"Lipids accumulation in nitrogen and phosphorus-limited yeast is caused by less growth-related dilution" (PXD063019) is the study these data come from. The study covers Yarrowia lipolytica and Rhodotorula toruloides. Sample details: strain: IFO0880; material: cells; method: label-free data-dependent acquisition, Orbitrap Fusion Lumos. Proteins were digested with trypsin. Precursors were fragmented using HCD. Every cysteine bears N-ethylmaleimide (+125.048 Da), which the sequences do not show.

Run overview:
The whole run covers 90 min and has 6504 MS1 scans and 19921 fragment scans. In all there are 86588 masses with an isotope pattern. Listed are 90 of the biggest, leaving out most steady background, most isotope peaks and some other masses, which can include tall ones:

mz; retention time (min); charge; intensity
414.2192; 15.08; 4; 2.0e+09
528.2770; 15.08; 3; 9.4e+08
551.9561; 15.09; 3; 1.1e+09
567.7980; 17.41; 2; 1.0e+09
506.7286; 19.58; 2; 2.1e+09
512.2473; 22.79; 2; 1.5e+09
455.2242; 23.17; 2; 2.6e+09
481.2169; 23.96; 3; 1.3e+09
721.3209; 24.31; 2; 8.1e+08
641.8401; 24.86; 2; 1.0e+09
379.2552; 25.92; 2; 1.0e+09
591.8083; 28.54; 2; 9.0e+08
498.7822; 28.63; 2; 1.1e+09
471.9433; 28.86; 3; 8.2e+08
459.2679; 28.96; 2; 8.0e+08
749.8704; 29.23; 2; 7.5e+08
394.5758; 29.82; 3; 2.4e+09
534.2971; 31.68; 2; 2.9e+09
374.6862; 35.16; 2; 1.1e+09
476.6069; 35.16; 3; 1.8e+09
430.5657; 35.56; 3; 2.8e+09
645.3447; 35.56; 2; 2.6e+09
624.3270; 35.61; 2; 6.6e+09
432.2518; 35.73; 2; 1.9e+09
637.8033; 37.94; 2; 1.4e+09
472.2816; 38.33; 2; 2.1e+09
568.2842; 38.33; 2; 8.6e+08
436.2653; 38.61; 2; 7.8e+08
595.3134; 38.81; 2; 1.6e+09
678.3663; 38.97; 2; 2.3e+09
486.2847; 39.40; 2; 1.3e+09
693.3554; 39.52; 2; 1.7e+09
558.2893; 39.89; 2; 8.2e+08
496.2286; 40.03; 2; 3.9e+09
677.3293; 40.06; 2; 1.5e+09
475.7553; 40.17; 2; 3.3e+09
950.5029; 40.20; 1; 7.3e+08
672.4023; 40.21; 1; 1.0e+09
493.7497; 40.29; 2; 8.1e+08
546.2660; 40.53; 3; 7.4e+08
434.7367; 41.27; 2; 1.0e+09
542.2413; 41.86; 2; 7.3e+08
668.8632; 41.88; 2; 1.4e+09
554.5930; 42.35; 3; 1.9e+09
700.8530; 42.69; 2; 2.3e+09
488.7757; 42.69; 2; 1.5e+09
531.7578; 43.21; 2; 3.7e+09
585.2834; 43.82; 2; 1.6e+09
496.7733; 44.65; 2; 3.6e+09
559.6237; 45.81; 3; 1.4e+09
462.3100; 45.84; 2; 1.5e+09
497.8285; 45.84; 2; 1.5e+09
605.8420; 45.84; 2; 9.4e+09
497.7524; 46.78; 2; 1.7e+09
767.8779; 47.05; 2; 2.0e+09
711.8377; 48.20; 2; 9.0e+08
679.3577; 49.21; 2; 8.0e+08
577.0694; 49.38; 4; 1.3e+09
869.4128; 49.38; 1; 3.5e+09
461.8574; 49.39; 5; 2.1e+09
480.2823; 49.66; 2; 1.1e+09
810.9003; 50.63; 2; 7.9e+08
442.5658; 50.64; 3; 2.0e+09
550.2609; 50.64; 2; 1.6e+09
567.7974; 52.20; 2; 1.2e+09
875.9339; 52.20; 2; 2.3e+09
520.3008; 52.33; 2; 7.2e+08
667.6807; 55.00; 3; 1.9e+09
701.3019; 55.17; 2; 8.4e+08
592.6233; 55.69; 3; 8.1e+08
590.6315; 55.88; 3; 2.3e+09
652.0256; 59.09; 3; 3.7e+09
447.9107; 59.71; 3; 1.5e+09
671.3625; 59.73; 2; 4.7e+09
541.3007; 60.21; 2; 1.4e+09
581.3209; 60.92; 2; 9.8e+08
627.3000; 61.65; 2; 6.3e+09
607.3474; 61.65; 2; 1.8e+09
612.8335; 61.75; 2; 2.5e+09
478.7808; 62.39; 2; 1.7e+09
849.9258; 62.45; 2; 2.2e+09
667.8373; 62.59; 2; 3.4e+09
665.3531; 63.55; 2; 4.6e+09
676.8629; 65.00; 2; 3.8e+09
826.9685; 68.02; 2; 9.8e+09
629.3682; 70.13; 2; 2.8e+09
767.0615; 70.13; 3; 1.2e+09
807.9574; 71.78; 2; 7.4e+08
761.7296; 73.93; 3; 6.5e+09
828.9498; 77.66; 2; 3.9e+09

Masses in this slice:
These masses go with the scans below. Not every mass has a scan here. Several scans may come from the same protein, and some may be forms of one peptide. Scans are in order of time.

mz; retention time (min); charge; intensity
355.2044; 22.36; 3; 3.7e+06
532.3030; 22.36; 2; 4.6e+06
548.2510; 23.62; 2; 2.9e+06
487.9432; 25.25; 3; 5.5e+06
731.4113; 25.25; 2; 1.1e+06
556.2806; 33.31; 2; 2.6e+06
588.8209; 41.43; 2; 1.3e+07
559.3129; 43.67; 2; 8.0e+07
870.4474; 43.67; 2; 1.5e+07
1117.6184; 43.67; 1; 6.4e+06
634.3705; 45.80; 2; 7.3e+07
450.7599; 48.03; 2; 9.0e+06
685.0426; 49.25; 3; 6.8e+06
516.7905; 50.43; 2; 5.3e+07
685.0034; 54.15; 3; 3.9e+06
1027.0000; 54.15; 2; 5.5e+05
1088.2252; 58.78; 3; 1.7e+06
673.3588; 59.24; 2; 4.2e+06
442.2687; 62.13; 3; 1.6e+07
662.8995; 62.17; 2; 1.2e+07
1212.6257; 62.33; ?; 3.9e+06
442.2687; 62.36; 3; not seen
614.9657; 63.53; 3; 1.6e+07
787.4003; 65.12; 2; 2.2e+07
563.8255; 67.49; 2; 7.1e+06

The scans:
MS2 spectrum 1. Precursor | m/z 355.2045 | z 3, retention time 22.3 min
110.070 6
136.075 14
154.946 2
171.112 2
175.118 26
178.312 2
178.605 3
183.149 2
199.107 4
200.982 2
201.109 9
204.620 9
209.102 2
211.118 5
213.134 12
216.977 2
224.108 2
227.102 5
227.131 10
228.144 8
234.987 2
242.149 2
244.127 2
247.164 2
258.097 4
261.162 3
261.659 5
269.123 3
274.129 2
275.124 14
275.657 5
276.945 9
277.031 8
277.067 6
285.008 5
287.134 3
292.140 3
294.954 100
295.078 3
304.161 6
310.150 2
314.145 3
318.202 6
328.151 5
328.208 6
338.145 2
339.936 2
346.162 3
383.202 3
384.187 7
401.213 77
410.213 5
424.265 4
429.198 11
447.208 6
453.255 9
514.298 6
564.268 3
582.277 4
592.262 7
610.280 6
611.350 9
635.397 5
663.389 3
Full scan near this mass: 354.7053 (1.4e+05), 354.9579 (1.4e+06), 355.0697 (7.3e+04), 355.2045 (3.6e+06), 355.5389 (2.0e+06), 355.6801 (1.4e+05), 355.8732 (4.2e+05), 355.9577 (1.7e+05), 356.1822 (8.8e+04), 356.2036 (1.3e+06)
Interpreted peaks: 175.118: y1, 178.605: b3^2, 201.109: y3^2, 211.118: b2-NH3, 227.131: b4^2, 228.144: b2, 275.657: b5^2, 287.134: y2-NH3, 304.161: y2, 328.208: a3, 383.202: y3-H2O, 384.187: y3-NH3, 401.213: y3, 453.255: b4, 514.298: y4, 611.350: y5, 635.397: a6, 663.389: b6
Candidates:
#1 ARQPPLPER (firm)
Protein: Protein-S-isoprenylcysteine O-methyltransferase (FGENESH: predicted gene_2.309, A0A0K3C6K4)

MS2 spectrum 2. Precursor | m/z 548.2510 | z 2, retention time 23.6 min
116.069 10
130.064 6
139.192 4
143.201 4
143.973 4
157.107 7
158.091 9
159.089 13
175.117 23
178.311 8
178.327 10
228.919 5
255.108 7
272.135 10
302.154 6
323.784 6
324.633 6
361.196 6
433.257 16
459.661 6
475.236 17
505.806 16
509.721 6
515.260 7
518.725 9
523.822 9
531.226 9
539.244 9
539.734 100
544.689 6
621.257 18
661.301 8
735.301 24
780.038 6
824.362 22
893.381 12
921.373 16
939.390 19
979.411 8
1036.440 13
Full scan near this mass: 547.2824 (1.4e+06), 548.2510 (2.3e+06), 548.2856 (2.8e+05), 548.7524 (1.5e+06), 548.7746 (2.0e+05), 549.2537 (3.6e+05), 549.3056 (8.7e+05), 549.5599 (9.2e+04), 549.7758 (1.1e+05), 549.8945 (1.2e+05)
Interpreted peaks: 157.107: y1-H2O, 158.091: y1-NH3, 159.089: W immonium, 175.117: y1, 255.108: b2-NH3, 272.135: b2, 361.196: y2, 475.236: y3, 539.244: precursor-H2O^2, 539.734: precursor-NH3^2, 621.257: b5, 661.301: y5, 735.301: b6, 824.362: y6, 893.381: a7, 921.373: b7, 939.390: y7
Candidates:
#1 RDYGENWR (firm)
Protein: PINIT domain-domain containing protein (AAT19DRAFT_12713, A0A2T0AH24)

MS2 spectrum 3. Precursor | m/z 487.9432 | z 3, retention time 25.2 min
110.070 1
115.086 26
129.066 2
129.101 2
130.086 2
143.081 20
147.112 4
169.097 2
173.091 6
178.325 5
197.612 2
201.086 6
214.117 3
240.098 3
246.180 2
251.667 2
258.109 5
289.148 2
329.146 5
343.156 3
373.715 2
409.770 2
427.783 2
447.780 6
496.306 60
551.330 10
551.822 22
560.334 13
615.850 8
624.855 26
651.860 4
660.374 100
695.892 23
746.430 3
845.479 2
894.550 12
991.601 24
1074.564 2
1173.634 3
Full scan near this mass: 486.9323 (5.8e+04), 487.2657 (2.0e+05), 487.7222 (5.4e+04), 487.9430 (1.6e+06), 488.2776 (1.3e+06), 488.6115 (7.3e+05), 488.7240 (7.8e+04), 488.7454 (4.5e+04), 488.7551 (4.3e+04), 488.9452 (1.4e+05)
Interpreted peaks: 115.086: a2, 129.101: y1-H2O, 130.086: y1-NH3, 143.081: b2, 147.112: y1, 169.097: internal PA, 173.091: internal AE-CO, 201.086: internal AE, 214.117: b3, 240.098: internal EQ-H2O, 246.180: y2, 258.109: internal EQ, 329.146: internal AEQ, 343.156: b4, 447.780: y8^2, 496.306: y9^2, 551.822: y10-NH3^2, 560.334: y10^2, 615.850: y11-H2O^2, 624.855: y11^2, 651.860: y12-NH3^2, 660.374: y12^2, 695.892: y13^2, 894.550: y8, 991.601: y9
Candidates:
#1 AAAEQPPARPVQVK (firm)
Protein: Protein-S-isoprenylcysteine O-methyltransferase (FGENESH: predicted gene_2.309, A0A0K3C6K4)

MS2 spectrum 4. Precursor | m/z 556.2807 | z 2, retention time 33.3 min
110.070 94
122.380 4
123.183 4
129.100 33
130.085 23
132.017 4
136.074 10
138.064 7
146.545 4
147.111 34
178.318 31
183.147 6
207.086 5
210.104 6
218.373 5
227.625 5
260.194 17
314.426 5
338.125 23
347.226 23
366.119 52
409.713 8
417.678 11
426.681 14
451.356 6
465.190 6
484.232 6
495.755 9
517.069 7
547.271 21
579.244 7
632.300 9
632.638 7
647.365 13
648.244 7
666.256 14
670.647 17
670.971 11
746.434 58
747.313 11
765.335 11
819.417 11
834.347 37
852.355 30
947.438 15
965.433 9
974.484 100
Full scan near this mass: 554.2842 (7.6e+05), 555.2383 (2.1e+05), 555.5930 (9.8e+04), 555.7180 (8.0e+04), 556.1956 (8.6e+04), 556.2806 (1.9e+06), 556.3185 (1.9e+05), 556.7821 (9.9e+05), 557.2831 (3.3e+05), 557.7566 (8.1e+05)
Interpreted peaks: 110.070: H immonium, 129.100: y1-H2O, 130.085: y1-NH3, 147.111: y1, 260.194: y2, 338.125: a2, 347.226: y3, 366.119: b2, 417.678: b7-H2O^2, 426.681: b7^2, 465.190: b3, 547.271: precursor-H2O^2, 647.365: y6, 648.244: b5-H2O, 666.256: b5, 746.434: y7, 747.313: b6-H2O, 765.335: b6, 834.347: b7-H2O, 852.355: b7, 947.438: b8-H2O, 965.433: b8, 974.484: y8
Candidates:
#1 HCVNSVSIK (firm)
Protein: Peptide-methionine (R)-S-oxide reductase (FGENESH: predicted gene_1.701, A0A0K3C8N3)

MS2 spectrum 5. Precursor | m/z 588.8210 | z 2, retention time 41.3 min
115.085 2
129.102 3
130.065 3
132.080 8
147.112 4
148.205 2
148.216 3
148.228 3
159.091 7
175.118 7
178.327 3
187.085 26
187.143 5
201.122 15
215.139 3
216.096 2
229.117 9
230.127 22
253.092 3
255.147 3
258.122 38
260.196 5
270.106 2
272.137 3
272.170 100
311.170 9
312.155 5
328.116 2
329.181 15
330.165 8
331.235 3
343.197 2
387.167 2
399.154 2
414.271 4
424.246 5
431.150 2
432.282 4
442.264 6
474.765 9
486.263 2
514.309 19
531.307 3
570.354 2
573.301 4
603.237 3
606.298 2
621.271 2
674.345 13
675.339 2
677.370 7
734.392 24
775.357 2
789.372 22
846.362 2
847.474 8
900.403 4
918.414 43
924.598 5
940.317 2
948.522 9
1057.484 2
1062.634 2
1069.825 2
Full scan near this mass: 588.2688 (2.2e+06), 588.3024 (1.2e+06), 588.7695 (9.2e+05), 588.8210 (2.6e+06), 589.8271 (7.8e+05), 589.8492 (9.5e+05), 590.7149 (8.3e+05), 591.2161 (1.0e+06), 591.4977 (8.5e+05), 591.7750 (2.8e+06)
Interpreted peaks: 129.102: y1-H2O, 147.112: y1, 201.122: a2, 229.117: b2, 312.155: b3-H2O, 330.165: b3, 474.765: y9^2, 514.309: y5, 531.307: y10^2, 677.370: y6, 734.392: y7, 847.474: y8, 948.522: y9
Candidates:
#1 DITLGYPGGRK (firm)
Protein: Protein-S-isoprenylcysteine O-methyltransferase (FGENESH: predicted gene_2.309, A0A0K3C6K4)
Probably co-isolated: AWEDTSVDPR (2+), giving 175.118: y1, 258.122: b2, 272.170: y2, 387.167: b3, 486.263: y4, 573.301: y5, 603.237: b5, 674.345: y6, 789.372: y7, 918.414: y8

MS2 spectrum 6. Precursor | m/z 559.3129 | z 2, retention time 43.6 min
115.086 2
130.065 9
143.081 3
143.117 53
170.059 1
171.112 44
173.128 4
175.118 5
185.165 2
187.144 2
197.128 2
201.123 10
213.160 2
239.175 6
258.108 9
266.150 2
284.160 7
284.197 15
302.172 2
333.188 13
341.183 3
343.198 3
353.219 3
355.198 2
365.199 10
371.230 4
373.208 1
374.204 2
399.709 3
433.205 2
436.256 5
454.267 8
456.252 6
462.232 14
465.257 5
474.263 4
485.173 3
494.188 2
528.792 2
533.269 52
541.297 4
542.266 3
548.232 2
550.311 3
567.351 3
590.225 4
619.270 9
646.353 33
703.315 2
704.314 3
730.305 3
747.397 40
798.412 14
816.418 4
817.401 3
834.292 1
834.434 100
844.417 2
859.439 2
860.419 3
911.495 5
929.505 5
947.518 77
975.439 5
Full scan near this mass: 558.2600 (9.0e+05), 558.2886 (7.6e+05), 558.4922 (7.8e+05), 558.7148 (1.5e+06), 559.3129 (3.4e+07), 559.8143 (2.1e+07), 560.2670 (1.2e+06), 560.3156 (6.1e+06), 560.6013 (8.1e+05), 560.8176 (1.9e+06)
Interpreted peaks: 143.117: a2, 171.112: b2, 173.128: internal LS-CO, 175.118: y1, 185.165: internal VL-CO, 201.123: internal LS, 213.160: internal VL, 258.108: internal AEG, 284.160: internal LST-H2O, 284.197: b3, 302.172: internal LST, 333.188: y3, 353.219: b4-H2O, 365.199: y7-H2O^2, 371.230: b4, 373.208: internal STIA, 374.204: y7^2, 454.267: b5-H2O, 462.232: y4, 465.257: y9-H2O^2, 474.263: y9^2, 533.269: y5, 550.311: precursor-H2O^2, 567.351: b6-H2O, 646.353: y6, 747.397: y7, 816.418: y8-H2O, 817.401: y8-NH3, 834.434: y8, 929.505: y9-H2O, 947.518: y9
Candidates:
#1 AVLSTIAEGTR (firm)
Protein: Isocitrate dehydrogenase [NAD] subunit 2, mitochondrial (FGENESH: predicted gene_17.131, G1APK3)

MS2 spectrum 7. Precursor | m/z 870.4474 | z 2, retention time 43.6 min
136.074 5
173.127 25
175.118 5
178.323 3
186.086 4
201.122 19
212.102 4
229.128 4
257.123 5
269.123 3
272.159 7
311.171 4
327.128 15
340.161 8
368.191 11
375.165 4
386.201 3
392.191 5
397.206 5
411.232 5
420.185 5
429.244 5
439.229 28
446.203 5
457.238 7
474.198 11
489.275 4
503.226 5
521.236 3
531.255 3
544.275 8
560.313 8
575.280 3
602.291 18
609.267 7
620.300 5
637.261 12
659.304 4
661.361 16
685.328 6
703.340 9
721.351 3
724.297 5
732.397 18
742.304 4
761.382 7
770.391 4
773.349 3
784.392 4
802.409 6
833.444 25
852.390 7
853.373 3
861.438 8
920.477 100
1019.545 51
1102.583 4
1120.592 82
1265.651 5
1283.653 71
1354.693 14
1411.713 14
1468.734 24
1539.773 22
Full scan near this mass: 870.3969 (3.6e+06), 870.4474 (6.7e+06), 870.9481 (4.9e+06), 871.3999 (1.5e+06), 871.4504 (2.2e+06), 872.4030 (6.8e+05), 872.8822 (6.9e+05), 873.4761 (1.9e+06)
Interpreted peaks: 136.074: Y immonium, 173.127: a2, 175.118: y1, 186.086: internal AN, 201.122: b2, 257.123: internal AGGA, 272.159: b3, 311.171: b4-H2O, 368.191: b5-H2O, 386.201: b5, 429.244: a6, 439.229: b6-H2O, 457.238: b6, 489.275: y4, 560.313: y5, 602.291: b7-H2O, 620.300: b7, 661.361: y6, 703.340: b8-H2O, 721.351: b8, 732.397: y7, 761.382: y16-H2O^2, 770.391: y16^2, 802.409: b9-H2O, 833.444: y8, 861.438: precursor-H2O^2, 920.477: y9, 1019.545: y10, 1102.583: y11-H2O, 1120.592: y11, 1265.651: y12-H2O, 1283.653: y12, 1354.693: y13, 1411.713: y14, 1468.734: y15, 1539.773: y16
Candidates:
#1 TVAGGAYTVSTATANTVR (firm)
Protein: 60S ribosomal protein L43 (YALI1_E41061g, A0A1D8NL84, Yarrowia lipolytica)

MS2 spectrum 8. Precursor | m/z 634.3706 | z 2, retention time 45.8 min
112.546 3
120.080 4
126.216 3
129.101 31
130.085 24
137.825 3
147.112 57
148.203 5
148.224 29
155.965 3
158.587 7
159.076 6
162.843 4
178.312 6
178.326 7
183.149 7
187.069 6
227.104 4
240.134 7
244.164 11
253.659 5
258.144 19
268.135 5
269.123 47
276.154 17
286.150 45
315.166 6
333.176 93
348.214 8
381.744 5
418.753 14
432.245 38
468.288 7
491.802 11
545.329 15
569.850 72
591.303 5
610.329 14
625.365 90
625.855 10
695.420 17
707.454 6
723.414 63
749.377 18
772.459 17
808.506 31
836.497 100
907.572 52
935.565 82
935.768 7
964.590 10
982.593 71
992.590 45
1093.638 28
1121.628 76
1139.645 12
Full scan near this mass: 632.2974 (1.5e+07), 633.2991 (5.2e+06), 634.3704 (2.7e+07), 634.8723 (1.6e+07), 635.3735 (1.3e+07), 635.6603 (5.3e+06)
Interpreted peaks: 129.101: y1-H2O, 130.085: y1-NH3, 147.112: y1, 159.076: internal GE-CO, 187.069: internal GE, 258.144: y2-H2O, 269.123: b2-NH3, 276.154: y2, 286.150: b2, 315.166: y3-H2O, 333.176: y3, 418.753: b8^2, 432.245: y4, 468.288: b9^2, 491.802: y10^2, 545.329: y5, 569.850: y11^2, 610.329: b6, 625.365: precursor-H2O^2, 625.855: precursor-NH3^2, 695.420: a7, 723.414: b7, 772.459: y8, 808.506: a8, 836.497: b8, 907.572: a9, 935.565: b9, 964.590: y10-H2O, 982.593: y10, 992.590: b10, 1093.638: a11, 1121.628: b11
Candidates:
#1 ERPIGGILVGEK (firm)
Protein: Cytochrome c oxidase assembly protein COX20, mitochondrial (FGENESH: predicted gene_14.169, A0A0K3CP41)

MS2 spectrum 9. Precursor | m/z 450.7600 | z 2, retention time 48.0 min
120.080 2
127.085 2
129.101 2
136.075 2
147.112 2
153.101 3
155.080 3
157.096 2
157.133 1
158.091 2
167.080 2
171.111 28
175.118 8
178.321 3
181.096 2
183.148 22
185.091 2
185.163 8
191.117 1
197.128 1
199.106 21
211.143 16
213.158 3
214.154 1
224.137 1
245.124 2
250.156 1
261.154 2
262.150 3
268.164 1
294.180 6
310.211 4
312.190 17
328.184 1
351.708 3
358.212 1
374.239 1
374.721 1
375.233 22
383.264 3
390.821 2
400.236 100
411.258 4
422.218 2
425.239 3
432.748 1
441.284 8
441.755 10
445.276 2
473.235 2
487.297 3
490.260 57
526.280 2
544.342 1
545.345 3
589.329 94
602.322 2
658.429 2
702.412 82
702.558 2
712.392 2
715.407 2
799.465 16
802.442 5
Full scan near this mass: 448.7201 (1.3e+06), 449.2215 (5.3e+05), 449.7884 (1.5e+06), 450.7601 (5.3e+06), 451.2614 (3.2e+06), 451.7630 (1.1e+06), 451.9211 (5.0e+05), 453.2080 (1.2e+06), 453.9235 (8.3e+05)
Interpreted peaks: 158.091: y1-NH3, 171.111: a2, 175.118: y1, 181.096: b2-H2O, 183.148: internal PL-CO, 185.163: internal LV-CO, 199.106: b2, 211.143: internal PL, 213.158: internal LV, 245.124: y2-NH3, 262.150: y2, 294.180: b3-H2O, 310.211: internal PLV, 312.190: b3, 328.184: internal LVD, 351.708: y6^2, 358.212: y3-NH3, 375.233: y3, 383.264: a4, 400.236: y7^2, 411.258: b4, 425.239: internal PLVD, 441.755: precursor-H2O^2, 473.235: y4-NH3, 490.260: y4, 526.280: b5, 589.329: y5, 702.412: y6, 799.465: y7
Candidates:
#1 TPLVDLSR (firm)
Protein: BY PROTMAP: gi|342321288|gb|EGU13222.1| zinc metalloprotease [Rhodotorula glutinis ATCC 204091] (FGENESH: predicted gene_9.365, A0A0K3CJR0)

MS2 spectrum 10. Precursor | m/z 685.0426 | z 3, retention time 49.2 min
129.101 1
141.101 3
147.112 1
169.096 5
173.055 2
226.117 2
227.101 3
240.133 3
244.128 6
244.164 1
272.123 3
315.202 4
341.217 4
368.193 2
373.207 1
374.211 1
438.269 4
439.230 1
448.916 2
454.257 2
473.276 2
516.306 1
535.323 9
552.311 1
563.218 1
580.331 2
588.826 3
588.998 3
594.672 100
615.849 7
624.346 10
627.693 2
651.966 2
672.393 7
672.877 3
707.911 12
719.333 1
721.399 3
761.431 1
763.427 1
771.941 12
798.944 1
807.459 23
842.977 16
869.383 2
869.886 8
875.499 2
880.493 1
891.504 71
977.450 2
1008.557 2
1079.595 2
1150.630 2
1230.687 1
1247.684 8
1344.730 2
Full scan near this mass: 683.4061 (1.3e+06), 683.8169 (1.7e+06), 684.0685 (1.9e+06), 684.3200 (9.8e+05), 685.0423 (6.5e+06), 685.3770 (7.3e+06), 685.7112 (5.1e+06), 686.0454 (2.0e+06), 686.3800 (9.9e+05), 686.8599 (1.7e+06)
Interpreted peaks: 129.101: y1-H2O, 141.101: internal PA-CO, 147.112: y1, 169.096: internal PA, 173.055: b2, 240.133: internal PAA, 244.128: a3, 244.164: y2, 272.123: b3, 341.217: y3, 368.193: internal PAAQ, 438.269: y4, 439.230: internal PAAQA, 516.306: y10^2, 535.323: y5, 552.311: internal PAAQAL, 580.331: y11^2, 594.672: y18^3, 615.849: y12^2, 627.693: y19^3, 672.393: y13^2, 707.911: y14^2, 763.427: y15-NH3^2, 771.941: y15^2, 798.944: y16-NH3^2, 807.459: y16^2, 842.977: y17^2, 875.499: y9, 891.504: y18^2, 1230.687: y12
Candidates:
#1 N[+0.9840]GVPAAQALAQRPTAAPPPPK (firm)
Protein: BY PROTMAP: gi|472586391|gb|EMS23919.1| bud emergence protein 1 [Rhodosporidium toruloides NP11] gi|647397521|emb|CDR40593.1| RHTO0S05e05248g1_1 [Rhodosporidium toruloides] (FGENESH: predicted gene_6.327, A0A0K3CCR1)

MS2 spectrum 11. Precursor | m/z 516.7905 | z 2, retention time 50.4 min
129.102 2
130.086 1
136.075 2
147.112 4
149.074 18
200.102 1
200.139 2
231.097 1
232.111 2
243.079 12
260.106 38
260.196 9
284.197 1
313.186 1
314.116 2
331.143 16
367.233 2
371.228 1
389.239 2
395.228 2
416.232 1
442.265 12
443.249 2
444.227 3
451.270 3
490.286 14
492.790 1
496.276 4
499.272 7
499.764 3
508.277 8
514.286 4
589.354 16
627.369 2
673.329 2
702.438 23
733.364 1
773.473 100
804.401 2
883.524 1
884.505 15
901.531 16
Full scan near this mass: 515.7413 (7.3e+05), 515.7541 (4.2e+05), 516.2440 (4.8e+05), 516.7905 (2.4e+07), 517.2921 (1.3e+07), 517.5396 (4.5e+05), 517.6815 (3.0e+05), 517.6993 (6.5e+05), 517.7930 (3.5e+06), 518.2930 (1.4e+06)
Interpreted peaks: 129.102: y1-H2O, 130.086: y1-NH3, 147.112: y1, 200.102: internal QA, 231.097: internal TE, 232.111: a2, 243.079: b2-NH3, 260.106: b2, 260.196: y2, 284.197: internal ALV, 313.186: internal QAL, 314.116: b3-NH3, 331.143: b3, 371.228: y3-H2O, 389.239: y3, 416.232: a4, 442.265: y8-H2O^2, 443.249: internal LVTE, 444.227: b4, 451.270: y8^2, 490.286: y4, 508.277: precursor-NH3^2, 589.354: y5, 702.438: y6, 773.473: y7, 883.524: y8-H2O, 884.505: y8-NH3, 901.531: y8
Candidates:
#1 MQALVTEIK (firm)
Protein: Cytochrome c oxidase assembly protein COX20, mitochondrial (FGENESH: predicted gene_14.169, A0A0K3CP41)

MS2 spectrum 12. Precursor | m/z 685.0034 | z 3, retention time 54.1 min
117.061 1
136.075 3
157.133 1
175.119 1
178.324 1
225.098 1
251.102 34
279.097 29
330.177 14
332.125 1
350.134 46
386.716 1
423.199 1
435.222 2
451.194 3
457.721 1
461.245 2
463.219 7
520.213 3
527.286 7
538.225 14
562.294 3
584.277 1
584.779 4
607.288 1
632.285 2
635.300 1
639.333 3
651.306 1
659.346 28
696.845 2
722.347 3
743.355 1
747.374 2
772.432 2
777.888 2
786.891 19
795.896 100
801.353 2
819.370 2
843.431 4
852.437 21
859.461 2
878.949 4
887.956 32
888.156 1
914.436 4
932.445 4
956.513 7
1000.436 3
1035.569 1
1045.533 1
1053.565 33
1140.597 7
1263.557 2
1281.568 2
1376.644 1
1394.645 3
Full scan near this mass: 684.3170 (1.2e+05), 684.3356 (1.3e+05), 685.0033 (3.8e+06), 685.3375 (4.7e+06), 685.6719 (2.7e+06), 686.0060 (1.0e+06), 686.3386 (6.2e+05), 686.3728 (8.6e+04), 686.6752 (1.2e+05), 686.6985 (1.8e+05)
Interpreted peaks: 136.075: Y immonium, 175.119: y1, 225.098: internal HS, 251.102: a2, 279.097: b2, 330.177: y6^2, 332.125: b3-H2O, 350.134: b3, 386.716: y7^2, 435.222: a4, 451.194: internal PTDH, 461.245: y4, 463.219: b4, 527.286: y10^2, 538.225: internal PTDHS, 562.294: y5, 632.285: b12-H2O^2, 639.333: y12^2, 659.346: y6, 696.845: y13^2, 747.374: y14^2, 772.432: y7, 786.891: y15-H2O^2, 795.896: y15^2, 843.431: y16-H2O^2, 852.437: y16^2, 859.461: y8, 878.949: y17-H2O^2, 887.956: y17^2, 956.513: y9, 1000.436: b9, 1053.565: y10, 1140.597: y11, 1263.557: b12-H2O, 1281.568: b12, 1376.644: b13-H2O, 1394.645: b13
Candidates:
#1 DYALPTDHSPPSLPTNATR (firm)
Protein: BY PROTMAP: gi|342320511|gb|EGU12451.1| Proteophosphoglycan ppg4 [Rhodotorula glutinis ATCC 204091] (FGENESH: predicted gene_7.175, A0A0K3CDX0)

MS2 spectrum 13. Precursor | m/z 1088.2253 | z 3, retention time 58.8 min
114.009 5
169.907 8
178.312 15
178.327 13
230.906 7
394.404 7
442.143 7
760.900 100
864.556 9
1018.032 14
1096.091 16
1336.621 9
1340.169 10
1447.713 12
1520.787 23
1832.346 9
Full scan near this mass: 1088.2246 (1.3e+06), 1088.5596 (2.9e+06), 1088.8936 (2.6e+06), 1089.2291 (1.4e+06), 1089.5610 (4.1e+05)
Interpreted peaks: 760.900: y15^2, 1018.032: y21^2, 1096.091: y23^2, 1340.169: y27^2, 1447.713: y29^2, 1520.787: y15
Candidates:
#1 GVVLSQEETEGVTSGAVVPPGQAAPHPPTPTPR (tentative)
Protein: BY PROTMAP: gi|472581270|gb|EMS19014.1| protein phosphatase [Rhodosporidium toruloides NP11] gi|647399928|emb|CDR44912.1| RHTO0S10e03092g1_1 [Rhodosporidium toruloides] (FGENESH: predicted gene_6.273, A0A0K3CG44), if the peptide is right

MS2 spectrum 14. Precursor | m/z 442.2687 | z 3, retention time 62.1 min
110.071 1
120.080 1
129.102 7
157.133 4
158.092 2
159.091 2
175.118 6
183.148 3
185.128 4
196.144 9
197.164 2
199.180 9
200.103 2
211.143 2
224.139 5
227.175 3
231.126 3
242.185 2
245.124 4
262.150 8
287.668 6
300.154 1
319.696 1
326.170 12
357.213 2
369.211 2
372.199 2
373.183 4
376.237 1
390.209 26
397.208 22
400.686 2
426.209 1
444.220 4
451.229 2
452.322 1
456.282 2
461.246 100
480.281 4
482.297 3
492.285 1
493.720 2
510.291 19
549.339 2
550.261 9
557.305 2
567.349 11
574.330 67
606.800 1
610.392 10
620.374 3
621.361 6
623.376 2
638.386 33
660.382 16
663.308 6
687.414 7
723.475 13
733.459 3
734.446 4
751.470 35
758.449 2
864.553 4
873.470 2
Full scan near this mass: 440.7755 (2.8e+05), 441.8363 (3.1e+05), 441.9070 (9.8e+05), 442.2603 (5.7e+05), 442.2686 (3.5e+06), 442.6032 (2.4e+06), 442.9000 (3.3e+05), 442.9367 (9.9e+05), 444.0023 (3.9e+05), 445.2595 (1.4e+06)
Interpreted peaks: 157.133: internal AL-CO, 158.092: y1-NH3, 175.118: y1, 183.148: internal IP-CO, 185.128: internal AL, 199.180: internal LI-CO, 200.103: internal AQ, 211.143: internal IP, 227.175: internal LI, 231.126: y4^2, 242.185: b2, 245.124: y2-NH3, 262.150: y2, 287.668: y5^2, 300.154: internal LDA, 319.696: b6^2, 326.170: internal PLD, 372.199: y3-H2O, 373.183: y3-NH3, 376.237: b7^2, 390.209: y3, 397.208: internal PLDA, 444.220: y4-NH3, 452.322: b4, 461.246: y4, 510.291: internal PLDAL, 549.339: b5-H2O, 557.305: y5-NH3, 567.349: b5, 574.330: y5, 610.392: a6, 620.374: b6-H2O, 621.361: b6-NH3, 623.376: internal PLDALI, 638.386: b6, 687.414: y6, 723.475: a7, 733.459: b7-H2O, 734.446: b7-NH3, 751.470: b7, 758.449: y7, 864.553: b8, 873.470: y8
Candidates:
#1 KIPLDALIAQSR (firm)
Protein: Protein-S-isoprenylcysteine O-methyltransferase (FGENESH: predicted gene_2.309, A0A0K3C6K4)

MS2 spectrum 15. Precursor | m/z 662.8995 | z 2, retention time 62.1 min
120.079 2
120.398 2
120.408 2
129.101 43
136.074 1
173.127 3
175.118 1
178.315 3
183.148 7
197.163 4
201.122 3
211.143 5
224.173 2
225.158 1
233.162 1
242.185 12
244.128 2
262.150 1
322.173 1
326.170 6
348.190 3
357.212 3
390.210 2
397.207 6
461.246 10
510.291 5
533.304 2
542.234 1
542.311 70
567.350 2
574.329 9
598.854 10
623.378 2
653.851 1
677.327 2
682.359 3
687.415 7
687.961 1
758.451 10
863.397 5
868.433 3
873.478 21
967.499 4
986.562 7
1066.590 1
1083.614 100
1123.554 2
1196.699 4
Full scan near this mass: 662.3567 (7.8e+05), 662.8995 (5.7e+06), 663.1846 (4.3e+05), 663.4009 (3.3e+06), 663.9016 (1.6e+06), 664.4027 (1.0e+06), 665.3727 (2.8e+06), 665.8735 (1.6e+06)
Same neutral mass as scan 14, in a different charge state and at about the same time. Recurring here: scan 14's y1, y2, y3, y4, y5, y6, y7 and y8.
Interpreted peaks: 175.118: y1, 183.148: internal IP-CO, 211.143: internal IP, 224.173: b2-H2O, 225.158: b2-NH3, 242.185: b2, 262.150: y2, 326.170: internal PLD, 390.210: y3, 397.207: internal PLDA, 461.246: y4, 510.291: internal PLDAL, 533.304: y10-H2O^2, 542.311: y10^2, 567.350: b5, 574.329: y5, 598.854: y11^2, 623.378: internal PLDALI, 687.415: y6, 758.451: y7, 873.478: y8, 986.562: y9, 1066.590: y10-NH3, 1083.614: y10, 1196.699: y11
Candidates:
#1 KIPLDALIAQSR (firm)
Protein: Protein-S-isoprenylcysteine O-methyltransferase (FGENESH: predicted gene_2.309, A0A0K3C6K4)

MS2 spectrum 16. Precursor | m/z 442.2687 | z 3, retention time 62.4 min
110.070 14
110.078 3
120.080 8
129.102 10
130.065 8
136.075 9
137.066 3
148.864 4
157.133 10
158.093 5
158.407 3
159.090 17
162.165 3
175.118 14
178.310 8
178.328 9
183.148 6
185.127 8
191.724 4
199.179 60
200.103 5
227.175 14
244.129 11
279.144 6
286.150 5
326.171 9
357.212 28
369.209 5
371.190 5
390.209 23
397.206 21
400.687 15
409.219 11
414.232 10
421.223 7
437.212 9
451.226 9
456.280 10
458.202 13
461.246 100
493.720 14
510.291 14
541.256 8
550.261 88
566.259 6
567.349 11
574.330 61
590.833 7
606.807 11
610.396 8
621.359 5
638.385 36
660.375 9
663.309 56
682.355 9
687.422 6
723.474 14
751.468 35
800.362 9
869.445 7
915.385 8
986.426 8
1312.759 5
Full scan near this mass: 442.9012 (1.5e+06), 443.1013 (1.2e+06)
Same precursor as scan 14 and at about the same time. Shared peaks include scan 14's b5, b6, b7, y1, y3, y4 and y5.
Interpreted peaks: 158.093: y1-NH3, 175.118: y1, 326.171: internal PLD, 390.209: y3, 397.206: internal PLDA, 461.246: y4, 510.291: internal PLDAL, 567.349: b5, 574.330: y5, 621.359: b6-NH3, 638.385: b6, 723.474: a7, 751.468: b7
Candidates:
#1 KIPLDALIAQSR (firm)
Protein: Protein-S-isoprenylcysteine O-methyltransferase (FGENESH: predicted gene_2.309, A0A0K3C6K4)

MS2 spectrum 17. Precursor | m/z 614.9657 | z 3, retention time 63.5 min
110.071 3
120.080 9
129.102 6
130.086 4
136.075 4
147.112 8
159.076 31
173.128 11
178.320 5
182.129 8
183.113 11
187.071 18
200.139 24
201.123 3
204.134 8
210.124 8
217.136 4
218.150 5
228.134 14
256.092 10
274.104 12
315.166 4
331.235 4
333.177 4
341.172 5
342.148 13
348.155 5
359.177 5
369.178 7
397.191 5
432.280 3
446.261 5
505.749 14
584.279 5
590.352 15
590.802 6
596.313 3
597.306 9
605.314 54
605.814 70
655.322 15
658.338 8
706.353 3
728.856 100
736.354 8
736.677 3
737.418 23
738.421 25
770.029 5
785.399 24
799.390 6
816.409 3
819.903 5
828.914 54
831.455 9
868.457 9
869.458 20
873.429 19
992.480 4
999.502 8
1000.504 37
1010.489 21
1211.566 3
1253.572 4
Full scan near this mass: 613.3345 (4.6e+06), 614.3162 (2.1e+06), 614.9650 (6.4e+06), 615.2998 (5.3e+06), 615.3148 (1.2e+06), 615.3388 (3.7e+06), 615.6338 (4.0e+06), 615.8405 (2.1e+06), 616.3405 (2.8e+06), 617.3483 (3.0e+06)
Interpreted peaks: 110.071: H immonium, 120.080: F immonium, 129.102: y1-H2O, 130.086: y1-NH3, 147.112: y1, 159.076: a2, 173.128: internal SI-CO, 183.113: internal SI-H2O, 187.071: b2, 201.123: internal SI, 204.134: y2, 256.092: b3-H2O, 274.104: b3, 315.166: y3-H2O, 333.177: y3, 348.155: internal FEA, 369.178: b4-H2O, 446.261: y4, 505.749: y10^2, 584.279: b12-H2O^2, 590.802: y12^2, 655.322: y13^2, 658.338: y6, 728.856: y14^2, 785.399: y15^2, 799.390: y8-NH3, 816.409: y8, 819.903: y16-H2O^2, 828.914: y16^2, 873.429: y9, 992.480: y10-H2O, 1010.489: y10
Candidates:
#1 DASIFEAVHGSAPDIEGK (firm)
Protein: Isocitrate dehydrogenase [NAD] subunit 2, mitochondrial (FGENESH: predicted gene_17.131, G1APK3)
Probably co-isolated: QVMMFSATLAK (2+), giving 218.150: y2, 228.134: b2, 331.235: y3, 359.177: b3, 432.280: y4, 590.352: y6, 737.418: y7, 868.457: y8, 999.502: y9

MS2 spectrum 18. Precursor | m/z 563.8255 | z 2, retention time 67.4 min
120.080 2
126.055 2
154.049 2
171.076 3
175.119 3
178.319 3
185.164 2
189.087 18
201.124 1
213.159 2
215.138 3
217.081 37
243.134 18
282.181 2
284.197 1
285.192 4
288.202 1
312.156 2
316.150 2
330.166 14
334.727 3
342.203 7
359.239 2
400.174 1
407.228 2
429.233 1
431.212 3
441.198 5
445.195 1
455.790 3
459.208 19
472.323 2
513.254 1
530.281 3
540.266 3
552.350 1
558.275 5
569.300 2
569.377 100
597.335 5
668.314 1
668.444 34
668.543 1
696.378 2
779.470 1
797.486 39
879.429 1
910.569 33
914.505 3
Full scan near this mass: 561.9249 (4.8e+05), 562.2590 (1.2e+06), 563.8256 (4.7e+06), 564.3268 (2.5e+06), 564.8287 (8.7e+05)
Interpreted peaks: 175.119: y1, 189.087: a2, 215.138: internal EL-CO, 217.081: b2, 243.134: internal EL, 282.181: internal PIA, 285.192: y5^2, 288.202: y2, 312.156: b3-H2O, 330.166: b3, 334.727: y6^2, 342.203: internal LEV, 359.239: y3, 431.212: a4, 441.198: b4-H2O, 455.790: y8^2, 459.208: b4, 472.323: y4, 530.281: a5, 540.266: b5-H2O, 552.350: y5-NH3, 558.275: b5, 569.377: y5, 668.444: y6, 779.470: y7-H2O, 797.486: y7, 910.569: y8
Candidates:
#1 SELEVPIAIR (good)

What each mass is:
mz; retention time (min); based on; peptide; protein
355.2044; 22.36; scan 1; ARQPPLPER; Protein-S-isoprenylcysteine O-methyltransferase (A0A0K3C6K4)
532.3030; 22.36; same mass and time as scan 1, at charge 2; ARQPPLPER; Protein-S-isoprenylcysteine O-methyltransferase (A0A0K3C6K4)
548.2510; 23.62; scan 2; RDYGENWR; PINIT domain-domain containing protein (A0A2T0AH24)
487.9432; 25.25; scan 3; AAAEQPPARPVQVK; Protein-S-isoprenylcysteine O-methyltransferase (A0A0K3C6K4)
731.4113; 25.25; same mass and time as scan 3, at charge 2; AAAEQPPARPVQVK; Protein-S-isoprenylcysteine O-methyltransferase (A0A0K3C6K4)
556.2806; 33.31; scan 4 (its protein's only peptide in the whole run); HCVNSVSIK; Peptide-methionine (R)-S-oxide reductase (A0A0K3C8N3) (rests on one peptide)
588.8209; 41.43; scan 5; DITLGYPGGRK; Protein-S-isoprenylcysteine O-methyltransferase (A0A0K3C6K4)
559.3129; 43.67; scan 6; AVLSTIAEGTR; Isocitrate dehydrogenase [NAD] subunit 2, mitochondrial (G1APK3)
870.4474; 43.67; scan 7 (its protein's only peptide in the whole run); TVAGGAYTVSTATANTVR; 60S ribosomal protein L43 (A0A1D8NL84) (rests on one peptide)
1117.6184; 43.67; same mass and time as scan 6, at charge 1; AVLSTIAEGTR; Isocitrate dehydrogenase [NAD] subunit 2, mitochondrial (G1APK3)
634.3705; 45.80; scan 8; ERPIGGILVGEK; Cytochrome c oxidase assembly protein COX20, mitochondrial (A0A0K3CP41)
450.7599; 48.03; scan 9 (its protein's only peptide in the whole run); TPLVDLSR; BY PROTMAP: gi|342321288|gb|EGU13222.1| zinc metalloprotease [Rhodotorula glutinis ATCC 204091] (A0A0K3CJR0) (rests on one peptide)
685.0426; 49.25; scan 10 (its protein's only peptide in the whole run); N[+0.9840]GVPAAQALAQRPTAAPPPPK; BY PROTMAP: gi|472586391|gb|EMS23919.1| bud emergence protein 1 [Rhodosporidium toruloides NP11] gi|647397521|emb|CDR40593.1| RHTO0S05e05248g1_1 [Rhodosporidium toruloides] (A0A0K3CCR1) (rests on one peptide)
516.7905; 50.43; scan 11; MQALVTEIK; Cytochrome c oxidase assembly protein COX20, mitochondrial (A0A0K3CP41)
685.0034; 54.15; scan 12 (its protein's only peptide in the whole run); DYALPTDHSPPSLPTNATR; BY PROTMAP: gi|342320511|gb|EGU12451.1| Proteophosphoglycan ppg4 [Rhodotorula glutinis ATCC 204091] (A0A0K3CDX0) (rests on one peptide)
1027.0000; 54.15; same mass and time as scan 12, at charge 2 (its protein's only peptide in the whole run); DYALPTDHSPPSLPTNATR; BY PROTMAP: gi|342320511|gb|EGU12451.1| Proteophosphoglycan ppg4 [Rhodotorula glutinis ATCC 204091] (A0A0K3CDX0) (rests on one peptide)
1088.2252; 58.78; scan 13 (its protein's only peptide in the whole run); GVVLSQEETEGVTSGAVVPPGQAAPHPPTPTPR (uncertain); BY PROTMAP: gi|472581270|gb|EMS19014.1| protein phosphatase [Rhodosporidium toruloides NP11] gi|647399928|emb|CDR44912.1| RHTO0S10e03092g1_1 [Rhodosporidium toruloides] (A0A0K3CG44), if the peptide is right (rests on one peptide)
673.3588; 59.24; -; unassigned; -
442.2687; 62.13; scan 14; KIPLDALIAQSR; Protein-S-isoprenylcysteine O-methyltransferase (A0A0K3C6K4)
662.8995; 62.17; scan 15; KIPLDALIAQSR; Protein-S-isoprenylcysteine O-methyltransferase (A0A0K3C6K4)
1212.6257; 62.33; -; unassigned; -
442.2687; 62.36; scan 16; KIPLDALIAQSR; Protein-S-isoprenylcysteine O-methyltransferase (A0A0K3C6K4)
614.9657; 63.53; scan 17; DASIFEAVHGSAPDIEGK; Isocitrate dehydrogenase [NAD] subunit 2, mitochondrial (G1APK3)
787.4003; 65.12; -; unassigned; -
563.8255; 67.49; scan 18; SELEVPIAIR; -

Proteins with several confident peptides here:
- Scans 1, 3, 5, 14, 15 and 16: 4 peptides of Protein-S-isoprenylcysteine O-methyltransferase (FGENESH: predicted gene_2.309, A0A0K3C6K4). These scans cover residues 6-19, 228-239, 304-312 and 466-476 of its 1433 residues.
- Scans 6 and 17: 2 peptides of Isocitrate dehydrogenase [NAD] subunit 2, mitochondrial (FGENESH: predicted gene_17.131, G1APK3). These scans cover residues 292-309 and 340-350 of its 371 residues.
- Scans 8 and 11: 2 peptides of Cytochrome c oxidase assembly protein COX20, mitochondrial (FGENESH: predicted gene_14.169, A0A0K3CP41). These scans cover residues 122-130 and 156-167 of its 208 residues.